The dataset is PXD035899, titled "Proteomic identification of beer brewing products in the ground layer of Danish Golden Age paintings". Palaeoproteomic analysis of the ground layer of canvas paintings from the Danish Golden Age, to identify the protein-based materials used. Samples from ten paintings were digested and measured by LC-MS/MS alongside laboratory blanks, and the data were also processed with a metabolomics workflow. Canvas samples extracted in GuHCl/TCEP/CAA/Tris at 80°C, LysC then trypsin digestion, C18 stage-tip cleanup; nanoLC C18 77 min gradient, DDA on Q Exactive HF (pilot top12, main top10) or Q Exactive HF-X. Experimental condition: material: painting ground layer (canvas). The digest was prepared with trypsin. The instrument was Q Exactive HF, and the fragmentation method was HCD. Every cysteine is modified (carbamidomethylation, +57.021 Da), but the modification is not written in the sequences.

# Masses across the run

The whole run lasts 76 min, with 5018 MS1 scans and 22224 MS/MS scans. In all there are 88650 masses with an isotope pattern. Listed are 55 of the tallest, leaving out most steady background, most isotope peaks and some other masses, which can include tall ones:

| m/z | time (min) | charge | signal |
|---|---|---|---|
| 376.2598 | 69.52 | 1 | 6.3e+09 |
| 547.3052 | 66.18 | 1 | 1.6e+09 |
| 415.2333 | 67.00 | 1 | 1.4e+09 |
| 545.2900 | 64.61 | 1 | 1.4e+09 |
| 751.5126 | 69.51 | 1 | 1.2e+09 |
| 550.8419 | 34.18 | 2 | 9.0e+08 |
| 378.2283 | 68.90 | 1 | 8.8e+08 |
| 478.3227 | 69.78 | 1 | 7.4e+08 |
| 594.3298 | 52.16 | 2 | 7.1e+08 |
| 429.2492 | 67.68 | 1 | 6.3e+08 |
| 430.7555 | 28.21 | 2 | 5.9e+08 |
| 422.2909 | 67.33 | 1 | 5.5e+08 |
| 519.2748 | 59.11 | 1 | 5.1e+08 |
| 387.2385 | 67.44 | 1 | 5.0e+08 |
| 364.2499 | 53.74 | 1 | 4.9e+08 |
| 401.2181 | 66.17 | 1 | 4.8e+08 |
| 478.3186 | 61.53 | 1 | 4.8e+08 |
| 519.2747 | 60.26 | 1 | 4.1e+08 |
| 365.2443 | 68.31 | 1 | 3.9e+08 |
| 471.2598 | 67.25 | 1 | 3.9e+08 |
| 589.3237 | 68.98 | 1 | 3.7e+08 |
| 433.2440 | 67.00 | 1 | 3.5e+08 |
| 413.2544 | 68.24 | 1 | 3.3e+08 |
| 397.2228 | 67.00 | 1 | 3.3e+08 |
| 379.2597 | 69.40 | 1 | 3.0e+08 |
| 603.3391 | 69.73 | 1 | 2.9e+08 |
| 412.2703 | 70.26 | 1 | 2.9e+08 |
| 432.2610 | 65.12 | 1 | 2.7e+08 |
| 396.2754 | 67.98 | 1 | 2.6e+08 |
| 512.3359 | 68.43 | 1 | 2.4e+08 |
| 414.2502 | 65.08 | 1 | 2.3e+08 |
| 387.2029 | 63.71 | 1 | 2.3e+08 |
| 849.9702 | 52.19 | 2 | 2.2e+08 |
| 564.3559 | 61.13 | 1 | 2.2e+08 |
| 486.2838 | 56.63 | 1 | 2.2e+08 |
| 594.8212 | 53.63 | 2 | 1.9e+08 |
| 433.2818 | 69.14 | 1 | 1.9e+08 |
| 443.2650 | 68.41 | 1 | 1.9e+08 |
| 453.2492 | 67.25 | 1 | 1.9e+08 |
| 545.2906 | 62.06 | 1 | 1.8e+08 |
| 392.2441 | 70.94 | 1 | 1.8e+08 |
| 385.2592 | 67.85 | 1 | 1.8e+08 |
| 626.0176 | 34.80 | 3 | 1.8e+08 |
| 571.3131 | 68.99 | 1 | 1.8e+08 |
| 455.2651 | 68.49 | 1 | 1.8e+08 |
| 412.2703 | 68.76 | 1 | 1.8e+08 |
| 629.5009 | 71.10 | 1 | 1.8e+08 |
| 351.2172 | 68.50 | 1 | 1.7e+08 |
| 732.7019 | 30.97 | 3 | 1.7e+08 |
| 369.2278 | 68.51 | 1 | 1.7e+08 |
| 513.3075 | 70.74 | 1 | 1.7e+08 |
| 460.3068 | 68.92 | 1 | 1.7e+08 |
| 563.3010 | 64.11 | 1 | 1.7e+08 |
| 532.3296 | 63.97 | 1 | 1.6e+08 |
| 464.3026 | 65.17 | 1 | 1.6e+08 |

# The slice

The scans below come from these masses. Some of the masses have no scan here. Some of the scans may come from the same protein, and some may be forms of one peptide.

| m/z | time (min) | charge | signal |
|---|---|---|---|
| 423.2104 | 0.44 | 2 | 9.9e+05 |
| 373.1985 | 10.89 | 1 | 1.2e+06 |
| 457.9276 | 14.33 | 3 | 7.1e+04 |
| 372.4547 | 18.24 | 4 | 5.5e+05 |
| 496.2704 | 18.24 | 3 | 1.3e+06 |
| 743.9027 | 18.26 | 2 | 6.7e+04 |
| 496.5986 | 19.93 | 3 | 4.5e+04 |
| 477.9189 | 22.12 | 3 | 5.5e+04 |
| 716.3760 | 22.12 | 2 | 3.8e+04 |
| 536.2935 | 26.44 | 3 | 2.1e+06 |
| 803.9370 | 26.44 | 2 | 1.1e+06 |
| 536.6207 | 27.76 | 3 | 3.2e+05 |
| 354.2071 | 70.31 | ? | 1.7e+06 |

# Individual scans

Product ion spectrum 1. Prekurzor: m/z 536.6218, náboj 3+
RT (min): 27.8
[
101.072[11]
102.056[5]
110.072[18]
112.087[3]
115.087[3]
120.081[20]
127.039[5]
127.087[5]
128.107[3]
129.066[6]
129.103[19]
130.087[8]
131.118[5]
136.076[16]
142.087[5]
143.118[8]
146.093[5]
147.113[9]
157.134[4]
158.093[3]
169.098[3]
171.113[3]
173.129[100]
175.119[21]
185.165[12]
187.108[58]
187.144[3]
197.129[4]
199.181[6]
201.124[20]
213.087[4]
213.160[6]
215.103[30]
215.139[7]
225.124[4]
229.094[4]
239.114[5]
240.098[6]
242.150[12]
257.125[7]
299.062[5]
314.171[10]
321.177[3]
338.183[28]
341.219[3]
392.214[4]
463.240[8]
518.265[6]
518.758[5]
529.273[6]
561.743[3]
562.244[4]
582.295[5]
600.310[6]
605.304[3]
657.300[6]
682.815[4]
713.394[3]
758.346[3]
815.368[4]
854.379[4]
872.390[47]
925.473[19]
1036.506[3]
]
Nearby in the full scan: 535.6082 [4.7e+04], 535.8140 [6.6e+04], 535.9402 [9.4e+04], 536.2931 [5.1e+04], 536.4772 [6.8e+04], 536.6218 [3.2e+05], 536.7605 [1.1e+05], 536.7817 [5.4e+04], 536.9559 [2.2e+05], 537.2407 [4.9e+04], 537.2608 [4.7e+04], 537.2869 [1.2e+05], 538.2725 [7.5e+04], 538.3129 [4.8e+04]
First choice: DVVLQQPN(deam)IAHASSK (0.95)
Source protein: a variant or close relative of Alpha/beta-gliadin (P02863, Triticum aestivum)
Annotated peaks: 101.072 = Imm-Q, 110.072 = Imm-H, 129.103 = y1-H2O, 130.087 = y1-NH3, 147.113 = y1, 187.108 = a2, 215.103 = b2, 314.171 = b3, 321.177 = y3, 341.219 = int. VLQ, 392.214 = y4, 463.240 = y9 2+, 518.265 = y10-H2O 2+, 518.758 = y10-NH3 2+, 529.273 = y5, 582.295 = y6-H2O, 600.310 = y6, 605.304 = int. PN(deam)IAHA, 713.394 = y7, 925.473 = y9, 1036.506 = y10-NH3

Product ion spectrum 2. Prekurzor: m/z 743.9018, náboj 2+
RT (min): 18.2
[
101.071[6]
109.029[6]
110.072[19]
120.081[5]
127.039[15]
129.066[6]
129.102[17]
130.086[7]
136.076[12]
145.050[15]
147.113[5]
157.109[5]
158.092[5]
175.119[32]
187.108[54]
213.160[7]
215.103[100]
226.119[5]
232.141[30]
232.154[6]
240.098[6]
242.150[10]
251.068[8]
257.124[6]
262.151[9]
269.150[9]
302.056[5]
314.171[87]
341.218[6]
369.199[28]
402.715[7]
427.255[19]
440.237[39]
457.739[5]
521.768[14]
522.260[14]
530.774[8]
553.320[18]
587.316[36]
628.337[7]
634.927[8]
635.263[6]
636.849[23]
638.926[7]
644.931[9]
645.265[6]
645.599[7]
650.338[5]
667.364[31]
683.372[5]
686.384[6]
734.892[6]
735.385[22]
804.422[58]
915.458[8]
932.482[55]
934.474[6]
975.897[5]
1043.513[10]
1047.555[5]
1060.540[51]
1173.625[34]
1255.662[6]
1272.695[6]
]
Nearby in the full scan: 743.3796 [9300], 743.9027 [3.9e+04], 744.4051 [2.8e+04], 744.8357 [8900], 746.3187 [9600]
First choice: DVVLQQHNIAHGR (0.50) or DVVLQQHNLAHGR (0.50)
The sequence fits with Ile and with Leu.
Source protein: Alpha/beta-gliadin (P02863, Triticum aestivum)
Annotated peaks for the first candidate: 101.071 = Imm-Q, 110.072 = Imm-H, 157.109 = y1-H2O, 158.092 = y1-NH3, 175.119 = y1, 187.108 = a2, 213.160 = int. VL, 215.103 = b2, 232.141 = y2, 242.150 = int. LQ, 257.124 = int. QQ, 314.171 = b3, 341.218 = int. VLQ, 369.199 = y3, 402.715 = y7 2+, 427.255 = b4, 440.237 = y4, 522.260 = y9-NH3 2+, 530.774 = y9 2+, 553.320 = y5, 587.316 = y10 2+, 628.337 = b11 2+, 636.849 = y11 2+, 650.338 = y6-NH3, 667.364 = y6, 683.372 = b6, 686.384 = y12 2+, 734.892 = prec-H2O 2+, 735.385 = prec-NH3 2+, 804.422 = y7, 915.458 = y8-NH3, 932.482 = y8, 934.474 = b8, 1043.513 = y9-NH3, 1047.555 = b9, 1060.540 = y9, 1173.625 = y10, 1255.662 = b11, 1272.695 = y11

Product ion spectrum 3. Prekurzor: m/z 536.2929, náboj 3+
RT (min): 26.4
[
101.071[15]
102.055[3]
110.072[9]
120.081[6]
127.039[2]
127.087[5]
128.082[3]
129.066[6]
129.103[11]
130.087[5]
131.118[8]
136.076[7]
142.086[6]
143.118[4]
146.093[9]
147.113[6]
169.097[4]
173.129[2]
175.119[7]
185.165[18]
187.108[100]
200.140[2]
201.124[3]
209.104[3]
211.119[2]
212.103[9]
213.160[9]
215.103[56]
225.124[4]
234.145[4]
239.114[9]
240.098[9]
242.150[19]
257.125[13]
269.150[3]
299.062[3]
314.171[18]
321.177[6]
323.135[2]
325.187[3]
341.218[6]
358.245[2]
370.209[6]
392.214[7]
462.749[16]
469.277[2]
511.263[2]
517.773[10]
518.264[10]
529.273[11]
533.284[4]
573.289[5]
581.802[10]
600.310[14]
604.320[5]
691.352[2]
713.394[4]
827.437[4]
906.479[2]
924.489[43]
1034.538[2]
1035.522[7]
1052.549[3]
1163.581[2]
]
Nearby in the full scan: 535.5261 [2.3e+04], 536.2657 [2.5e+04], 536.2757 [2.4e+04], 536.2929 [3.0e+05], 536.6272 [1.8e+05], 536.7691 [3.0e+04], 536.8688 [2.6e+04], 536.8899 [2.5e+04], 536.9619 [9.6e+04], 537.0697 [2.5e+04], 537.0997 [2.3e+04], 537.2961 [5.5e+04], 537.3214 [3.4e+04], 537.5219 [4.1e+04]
Against scan 1, the neutral mass is about 0.99 Da lighter. Recurring here: scan 1's b2, b3, y1, y3, y4, y5, y6 and y7. Shifted by that mass, divided by the ion's charge: that scan's y9 to 924.489, y9 2+ to 462.749.
First choice: DVVLQQPNIAHASSK (0.99)
Source protein: a variant or close relative of Alpha/beta-gliadin (P02863, Triticum aestivum)
Annotated peaks: 101.071 = Imm-Q, 110.072 = Imm-H, 129.103 = y1-H2O, 130.087 = y1-NH3, 147.113 = y1, 185.165 = int. VL-CO, 187.108 = a2, 209.104 = int. AH, 212.103 = int. PN, 213.160 = int. VL, 215.103 = b2, 234.145 = y2, 242.150 = int. LQ, 257.125 = int. QQ, 314.171 = b3, 321.177 = y3, 325.187 = int. PNI, 341.218 = int. VLQ, 370.209 = int. LQQ, 392.214 = y4, 462.749 = y9 2+, 469.277 = int. VLQQ, 511.263 = y5-H2O, 517.773 = y10-H2O 2+, 518.264 = y10-NH3 2+, 529.273 = y5, 533.284 = int. PNIAH, 581.802 = y11-H2O 2+, 600.310 = y6, 604.320 = int. PNIAHA, 713.394 = y7, 827.437 = y8, 906.479 = y9-H2O, 924.489 = y9, 1034.538 = y10-H2O, 1035.522 = y10-NH3, 1052.549 = y10, 1163.581 = y11-NH3

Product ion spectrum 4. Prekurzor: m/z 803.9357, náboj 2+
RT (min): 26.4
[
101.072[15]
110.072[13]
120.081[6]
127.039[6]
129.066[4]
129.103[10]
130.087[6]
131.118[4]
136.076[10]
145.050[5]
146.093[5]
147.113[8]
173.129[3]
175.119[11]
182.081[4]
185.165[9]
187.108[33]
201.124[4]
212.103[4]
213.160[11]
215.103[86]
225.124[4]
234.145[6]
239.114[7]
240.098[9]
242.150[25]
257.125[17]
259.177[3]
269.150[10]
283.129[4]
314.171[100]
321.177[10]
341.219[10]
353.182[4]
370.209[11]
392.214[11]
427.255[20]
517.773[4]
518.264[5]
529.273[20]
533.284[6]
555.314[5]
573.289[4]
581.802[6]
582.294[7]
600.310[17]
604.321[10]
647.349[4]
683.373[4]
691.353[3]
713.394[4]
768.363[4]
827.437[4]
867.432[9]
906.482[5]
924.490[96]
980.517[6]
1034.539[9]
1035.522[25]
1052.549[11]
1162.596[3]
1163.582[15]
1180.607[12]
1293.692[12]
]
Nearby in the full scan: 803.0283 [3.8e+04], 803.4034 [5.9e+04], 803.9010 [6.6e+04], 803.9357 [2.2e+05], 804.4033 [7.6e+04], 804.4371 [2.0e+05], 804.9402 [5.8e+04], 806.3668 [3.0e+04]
Same neutral mass as scan 3, at another charge and at about the same time. Shared peaks include scan 3's y3, y4, y5, y6, y7, y8, y9 and y10.
First choice: DVVLQQPNIAHASSK (0.99)
Source protein: a variant or close relative of Alpha/beta-gliadin (P02863, Triticum aestivum)
Annotated peaks: 101.072 = Imm-Q, 110.072 = Imm-H, 129.103 = y1-H2O, 130.087 = y1-NH3, 147.113 = y1, 185.165 = int. VL-CO, 187.108 = a2, 212.103 = int. PN, 213.160 = int. VL, 215.103 = b2, 234.145 = y2, 242.150 = int. LQ, 257.125 = int. QQ, 314.171 = b3, 321.177 = y3, 341.219 = int. VLQ, 370.209 = int. LQQ, 392.214 = y4, 427.255 = b4, 517.773 = y10-H2O 2+, 518.264 = y10-NH3 2+, 529.273 = y5, 533.284 = int. PNIAH, 555.314 = b5, 581.802 = y11-H2O 2+, 582.294 = y6-H2O, 600.310 = y6, 604.321 = int. PNIAHA, 647.349 = y12 2+, 683.373 = b6, 713.394 = y7, 827.437 = y8, 906.482 = y9-H2O, 924.490 = y9, 1034.539 = y10-H2O, 1035.522 = y10-NH3, 1052.549 = y10, 1162.596 = y11-H2O, 1163.582 = y11-NH3, 1180.607 = y11, 1293.692 = y12

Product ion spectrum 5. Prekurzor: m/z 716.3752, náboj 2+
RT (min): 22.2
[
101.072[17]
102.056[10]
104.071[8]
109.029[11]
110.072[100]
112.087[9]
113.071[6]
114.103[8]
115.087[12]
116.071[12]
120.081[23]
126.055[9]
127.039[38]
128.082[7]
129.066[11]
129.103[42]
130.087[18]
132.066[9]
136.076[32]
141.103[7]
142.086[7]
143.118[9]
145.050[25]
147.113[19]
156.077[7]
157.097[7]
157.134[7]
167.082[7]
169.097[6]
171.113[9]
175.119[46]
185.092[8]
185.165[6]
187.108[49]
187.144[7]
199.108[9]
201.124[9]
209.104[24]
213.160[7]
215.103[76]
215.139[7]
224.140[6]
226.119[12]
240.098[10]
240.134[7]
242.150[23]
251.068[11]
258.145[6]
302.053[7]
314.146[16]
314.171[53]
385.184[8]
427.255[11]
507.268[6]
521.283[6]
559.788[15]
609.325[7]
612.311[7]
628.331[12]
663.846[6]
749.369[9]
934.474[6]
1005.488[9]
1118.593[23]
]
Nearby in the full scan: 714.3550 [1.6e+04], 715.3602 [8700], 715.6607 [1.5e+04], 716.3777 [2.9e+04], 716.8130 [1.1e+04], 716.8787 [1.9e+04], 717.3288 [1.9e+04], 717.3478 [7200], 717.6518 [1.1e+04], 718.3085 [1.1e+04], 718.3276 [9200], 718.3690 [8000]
First choice: DVVLQQHNIAHAS (0.99)
Source protein: a variant or close relative of Alpha/beta-gliadin (P02863, Triticum aestivum)
Annotated peaks: 101.072 = Imm-Q, 110.072 = Imm-H, 185.165 = int. VL-CO, 187.108 = a2, 209.104 = int. AH, 213.160 = int. VL, 215.103 = b2, 242.150 = int. LQ, 314.146 = y3, 314.171 = b3, 385.184 = y4, 427.255 = b4, 507.268 = int. LQQH, 559.788 = y10 2+, 609.325 = y11 2+, 612.311 = y6, 628.331 = b11 2+, 663.846 = b12 2+, 749.369 = y7, 934.474 = b8, 1005.488 = y9, 1118.593 = b10

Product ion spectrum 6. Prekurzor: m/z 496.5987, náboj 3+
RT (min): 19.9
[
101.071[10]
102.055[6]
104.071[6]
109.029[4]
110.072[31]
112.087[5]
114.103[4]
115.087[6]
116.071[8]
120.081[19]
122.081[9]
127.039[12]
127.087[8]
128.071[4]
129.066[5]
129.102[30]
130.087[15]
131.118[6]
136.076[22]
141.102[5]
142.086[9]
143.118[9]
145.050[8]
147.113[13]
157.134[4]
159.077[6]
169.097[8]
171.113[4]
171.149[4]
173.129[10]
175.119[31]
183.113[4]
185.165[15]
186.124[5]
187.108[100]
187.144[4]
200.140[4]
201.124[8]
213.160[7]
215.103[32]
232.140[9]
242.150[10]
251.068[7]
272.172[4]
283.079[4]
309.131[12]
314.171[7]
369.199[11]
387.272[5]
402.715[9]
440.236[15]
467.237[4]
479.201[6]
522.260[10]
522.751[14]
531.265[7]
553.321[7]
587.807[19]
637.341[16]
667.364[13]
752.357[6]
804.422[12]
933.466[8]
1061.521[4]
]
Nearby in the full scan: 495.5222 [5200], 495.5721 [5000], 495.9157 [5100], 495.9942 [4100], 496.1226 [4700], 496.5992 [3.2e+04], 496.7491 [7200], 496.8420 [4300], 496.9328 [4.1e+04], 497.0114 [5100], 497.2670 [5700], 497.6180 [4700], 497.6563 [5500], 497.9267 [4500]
First choice: DVVLQQ(deam)HNIAHGR (0.45) or DVVLQQ(deam)HNLAHGR (0.45)
The sequence fits with Ile and with Leu.
Source protein: Alpha/beta-gliadin (P02863, Triticum aestivum)
Annotated peaks for the first candidate: 101.071 = Imm-Q, 110.072 = Imm-H, 112.087 = Imm-R-NH3, 175.119 = y1, 185.165 = int. VL-CO, 187.108 = a2, 213.160 = int. VL, 215.103 = b2, 232.140 = y2, 242.150 = int. LQ, 314.171 = b3, 369.199 = y3, 402.715 = y7 2+, 440.236 = y4, 467.237 = y8 2+, 522.751 = y9-NH3 2+, 531.265 = y9 2+, 553.321 = y5, 587.807 = y10 2+, 637.341 = y11 2+, 667.364 = y6, 804.422 = y7, 933.466 = y8, 1061.521 = y9

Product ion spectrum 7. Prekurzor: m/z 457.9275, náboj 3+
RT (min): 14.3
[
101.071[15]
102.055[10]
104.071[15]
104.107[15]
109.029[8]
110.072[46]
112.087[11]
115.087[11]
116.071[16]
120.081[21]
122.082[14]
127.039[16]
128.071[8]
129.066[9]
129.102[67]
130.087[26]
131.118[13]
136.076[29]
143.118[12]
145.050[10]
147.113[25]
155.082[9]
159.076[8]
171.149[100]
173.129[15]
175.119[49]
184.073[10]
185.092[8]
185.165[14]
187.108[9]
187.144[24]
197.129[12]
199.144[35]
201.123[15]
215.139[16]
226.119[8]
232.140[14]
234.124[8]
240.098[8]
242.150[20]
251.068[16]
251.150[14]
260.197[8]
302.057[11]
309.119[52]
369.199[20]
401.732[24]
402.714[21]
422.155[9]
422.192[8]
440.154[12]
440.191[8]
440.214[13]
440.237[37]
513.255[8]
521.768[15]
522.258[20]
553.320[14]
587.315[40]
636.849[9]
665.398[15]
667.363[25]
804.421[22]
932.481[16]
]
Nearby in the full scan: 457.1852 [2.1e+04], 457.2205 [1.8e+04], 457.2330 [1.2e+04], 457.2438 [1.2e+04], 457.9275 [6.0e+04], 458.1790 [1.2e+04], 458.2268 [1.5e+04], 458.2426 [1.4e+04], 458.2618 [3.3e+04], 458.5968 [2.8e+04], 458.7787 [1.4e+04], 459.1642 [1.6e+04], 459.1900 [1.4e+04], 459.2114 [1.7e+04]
First choice: VVLQQHNIAHGR (0.50) or VVLQQHNLAHGR (0.50)
The sequence fits with Ile and with Leu.
Source protein: Alpha/beta-gliadin (P02863, Triticum aestivum)
Annotated peaks for the first candidate: 101.071 = Imm-Q, 110.072 = Imm-H, 112.087 = Imm-R-NH3, 171.149 = a2, 175.119 = y1, 199.144 = b2, 232.140 = y2, 369.199 = y3, 402.714 = y7 2+, 440.237 = y4, 522.258 = y9-NH3 2+, 553.320 = y5, 587.315 = y10 2+, 636.849 = y11 2+, 667.363 = y6, 804.421 = y7, 932.481 = y8

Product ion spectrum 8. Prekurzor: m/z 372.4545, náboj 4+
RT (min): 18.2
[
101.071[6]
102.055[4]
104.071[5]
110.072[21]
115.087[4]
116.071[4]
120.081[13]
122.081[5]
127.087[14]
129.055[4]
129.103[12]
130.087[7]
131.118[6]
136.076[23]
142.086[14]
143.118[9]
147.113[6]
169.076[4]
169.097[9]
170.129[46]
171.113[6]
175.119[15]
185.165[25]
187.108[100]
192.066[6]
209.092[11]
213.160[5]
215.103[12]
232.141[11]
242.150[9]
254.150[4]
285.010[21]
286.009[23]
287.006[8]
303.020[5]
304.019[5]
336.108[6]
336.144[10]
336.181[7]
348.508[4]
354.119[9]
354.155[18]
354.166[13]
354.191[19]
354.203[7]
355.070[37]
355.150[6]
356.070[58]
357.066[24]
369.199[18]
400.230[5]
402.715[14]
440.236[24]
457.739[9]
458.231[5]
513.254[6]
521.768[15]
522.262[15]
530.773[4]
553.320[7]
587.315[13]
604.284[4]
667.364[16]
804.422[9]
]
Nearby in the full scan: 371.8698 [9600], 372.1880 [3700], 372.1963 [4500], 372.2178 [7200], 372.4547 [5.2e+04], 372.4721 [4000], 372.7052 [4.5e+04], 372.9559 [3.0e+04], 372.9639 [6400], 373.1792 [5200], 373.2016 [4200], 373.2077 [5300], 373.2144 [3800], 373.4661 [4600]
First choice: DVVLQQHNIAHGR (0.50) or DVVLQQHNLAHGR (0.50)
The sequence fits with Ile and with Leu.
Source protein: Alpha/beta-gliadin (P02863, Triticum aestivum)
Annotated peaks for the first candidate: 101.071 = Imm-Q, 110.072 = Imm-H, 175.119 = y1, 187.108 = a2, 215.103 = b2, 232.141 = y2, 369.199 = y3, 402.715 = y7 2+, 440.236 = y4, 458.231 = y8-NH3 2+, 522.262 = y9-NH3 2+, 530.773 = y9 2+, 553.320 = y5, 587.315 = y10 2+, 667.364 = y6, 804.422 = y7

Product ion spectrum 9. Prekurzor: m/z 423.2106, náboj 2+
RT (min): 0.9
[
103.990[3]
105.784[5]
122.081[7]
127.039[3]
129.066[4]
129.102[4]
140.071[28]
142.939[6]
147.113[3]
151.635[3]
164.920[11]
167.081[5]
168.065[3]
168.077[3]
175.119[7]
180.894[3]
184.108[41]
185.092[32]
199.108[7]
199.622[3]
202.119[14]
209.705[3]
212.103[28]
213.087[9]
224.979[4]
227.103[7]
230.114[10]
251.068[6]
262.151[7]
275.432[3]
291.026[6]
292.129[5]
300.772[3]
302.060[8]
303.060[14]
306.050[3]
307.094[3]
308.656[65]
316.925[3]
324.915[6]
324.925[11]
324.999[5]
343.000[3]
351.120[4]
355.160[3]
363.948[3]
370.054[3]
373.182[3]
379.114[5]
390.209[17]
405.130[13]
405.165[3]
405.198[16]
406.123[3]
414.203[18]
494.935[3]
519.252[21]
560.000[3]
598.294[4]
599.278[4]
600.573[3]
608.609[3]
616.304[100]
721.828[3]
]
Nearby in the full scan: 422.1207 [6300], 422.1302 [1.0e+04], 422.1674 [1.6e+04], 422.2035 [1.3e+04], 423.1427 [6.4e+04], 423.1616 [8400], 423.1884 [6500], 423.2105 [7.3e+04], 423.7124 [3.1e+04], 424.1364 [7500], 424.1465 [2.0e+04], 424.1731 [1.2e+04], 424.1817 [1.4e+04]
First choice: QTPEQSR (0.99)
Source protein: a variant or close relative of Alpha/beta-gliadin (P02863, Triticum aestivum)
Annotated peaks: 175.119 = y1, 199.108 = int. TP, 202.119 = a2, 212.103 = b2-H2O, 213.087 = b2-NH3, 227.103 = int. PE, 230.114 = b2, 262.151 = y2, 308.656 = y5 2+, 355.160 = int. PEQ, 373.182 = y3-NH3, 390.209 = y3, 414.203 = prec-H2O 2+, 519.252 = y4, 598.294 = y5-H2O, 599.278 = y5-NH3, 616.304 = y5

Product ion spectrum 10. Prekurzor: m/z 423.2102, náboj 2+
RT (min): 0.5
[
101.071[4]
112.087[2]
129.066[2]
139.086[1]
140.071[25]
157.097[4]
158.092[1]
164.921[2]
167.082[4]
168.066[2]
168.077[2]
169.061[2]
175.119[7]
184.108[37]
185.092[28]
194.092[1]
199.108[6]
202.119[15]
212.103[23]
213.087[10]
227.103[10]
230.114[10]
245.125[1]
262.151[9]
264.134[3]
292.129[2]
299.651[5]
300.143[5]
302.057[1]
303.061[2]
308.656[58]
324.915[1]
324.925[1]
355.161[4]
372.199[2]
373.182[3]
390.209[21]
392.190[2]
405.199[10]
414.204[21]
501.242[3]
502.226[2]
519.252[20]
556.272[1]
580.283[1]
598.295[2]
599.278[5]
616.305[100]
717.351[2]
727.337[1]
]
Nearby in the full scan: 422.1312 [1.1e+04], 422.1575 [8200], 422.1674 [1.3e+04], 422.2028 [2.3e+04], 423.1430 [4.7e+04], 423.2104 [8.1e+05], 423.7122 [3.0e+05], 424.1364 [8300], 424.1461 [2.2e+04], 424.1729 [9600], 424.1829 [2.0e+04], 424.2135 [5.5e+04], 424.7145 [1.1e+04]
The same precursor as scan 9 and at about the same time. Recurring here: that scan's b2, y1, y2, y3, y4, y5 and y5 2+.
First choice: QTPEQSR (0.99)
Source protein: a variant or close relative of Alpha/beta-gliadin (P02863, Triticum aestivum)
Annotated peaks: 101.071 = a1, 112.087 = Imm-R-NH3, 158.092 = y1-NH3, 175.119 = y1, 199.108 = int. TP, 202.119 = a2, 212.103 = b2-H2O, 213.087 = b2-NH3, 227.103 = int. PE, 230.114 = b2, 245.125 = y2-NH3, 262.151 = y2, 299.651 = y5-H2O 2+, 300.143 = y5-NH3 2+, 308.656 = y5 2+, 355.161 = int. PEQ, 372.199 = y3-H2O, 373.182 = y3-NH3, 390.209 = y3, 414.204 = prec-H2O 2+, 501.242 = y4-H2O, 502.226 = y4-NH3, 519.252 = y4, 598.295 = y5-H2O, 599.278 = y5-NH3, 616.305 = y5, 717.351 = y6

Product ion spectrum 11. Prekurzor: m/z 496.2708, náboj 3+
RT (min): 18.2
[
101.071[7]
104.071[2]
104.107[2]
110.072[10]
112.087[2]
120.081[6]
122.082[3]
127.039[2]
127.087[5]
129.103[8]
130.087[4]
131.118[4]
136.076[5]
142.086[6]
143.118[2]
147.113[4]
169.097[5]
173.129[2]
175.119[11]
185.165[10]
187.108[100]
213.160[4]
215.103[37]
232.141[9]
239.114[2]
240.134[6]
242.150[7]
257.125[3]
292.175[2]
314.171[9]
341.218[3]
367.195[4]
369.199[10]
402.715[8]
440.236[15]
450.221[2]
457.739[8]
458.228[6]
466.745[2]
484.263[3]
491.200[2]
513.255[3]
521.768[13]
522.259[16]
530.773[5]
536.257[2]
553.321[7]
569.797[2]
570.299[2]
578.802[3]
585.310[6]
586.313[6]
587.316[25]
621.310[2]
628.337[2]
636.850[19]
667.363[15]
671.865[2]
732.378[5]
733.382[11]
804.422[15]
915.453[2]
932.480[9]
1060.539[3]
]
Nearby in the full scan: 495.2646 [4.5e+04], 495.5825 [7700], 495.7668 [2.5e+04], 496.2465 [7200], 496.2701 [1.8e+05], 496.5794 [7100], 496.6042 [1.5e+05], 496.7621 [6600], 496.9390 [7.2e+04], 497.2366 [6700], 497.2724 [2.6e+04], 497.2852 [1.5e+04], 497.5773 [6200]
First choice: DVVLQQHNIAHGR (0.50) or DVVLQQHNLAHGR (0.50)
The sequence fits with Ile and with Leu.
Source protein: Alpha/beta-gliadin (P02863, Triticum aestivum)
Annotated peaks for the first candidate: 101.071 = Imm-Q, 110.072 = Imm-H, 112.087 = Imm-R-NH3, 175.119 = y1, 185.165 = int. VL-CO, 187.108 = a2, 213.160 = int. VL, 215.103 = b2, 232.141 = y2, 242.150 = int. LQ, 257.125 = int. QQ, 314.171 = b3, 341.218 = int. VLQ, 369.199 = y3, 402.715 = y7 2+, 440.236 = y4, 458.228 = y8-NH3 2+, 466.745 = y8 2+, 522.259 = y9-NH3 2+, 530.773 = y9 2+, 553.321 = y5, 578.802 = y10-NH3 2+, 587.316 = y10 2+, 628.337 = b11 2+, 636.850 = y11 2+, 667.363 = y6, 804.422 = y7, 915.453 = y8-NH3, 932.480 = y8, 1060.539 = y9

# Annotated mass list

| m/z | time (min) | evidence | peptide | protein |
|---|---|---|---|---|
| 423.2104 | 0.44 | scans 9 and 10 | QTPEQSR | a variant or close relative of Alpha/beta-gliadin (P02863) |
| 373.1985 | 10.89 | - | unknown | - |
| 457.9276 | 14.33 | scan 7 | VVLQQHNIAHGR (I or L uncertain) | Alpha/beta-gliadin (P02863) |
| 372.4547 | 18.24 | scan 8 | DVVLQQHNIAHGR (I or L uncertain) | Alpha/beta-gliadin (P02863) |
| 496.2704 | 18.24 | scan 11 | DVVLQQHNIAHGR (I or L uncertain) | Alpha/beta-gliadin (P02863) |
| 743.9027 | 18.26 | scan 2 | DVVLQQHNIAHGR (I or L uncertain) | Alpha/beta-gliadin (P02863) |
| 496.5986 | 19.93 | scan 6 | DVVLQQ(deam)HNIAHGR (I or L uncertain) | Alpha/beta-gliadin (P02863) |
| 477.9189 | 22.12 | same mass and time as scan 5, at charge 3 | DVVLQQHNIAHAS | a variant or close relative of Alpha/beta-gliadin (P02863) |
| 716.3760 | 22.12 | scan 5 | DVVLQQHNIAHAS | a variant or close relative of Alpha/beta-gliadin (P02863) |
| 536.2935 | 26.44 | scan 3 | DVVLQQPNIAHASSK | a variant or close relative of Alpha/beta-gliadin (P02863) |
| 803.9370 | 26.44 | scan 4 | DVVLQQPNIAHASSK | a variant or close relative of Alpha/beta-gliadin (P02863) |
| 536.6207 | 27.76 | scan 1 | DVVLQQPN(deam)IAHASSK | a variant or close relative of Alpha/beta-gliadin (P02863) |
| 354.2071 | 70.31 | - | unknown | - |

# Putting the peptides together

- Scans 1, 2, 3, 4, 5, 6, 7, 8, 9, 10 and 11: 5 peptides of Alpha/beta-gliadin (P02863, Triticum aestivum) or of its close relatives.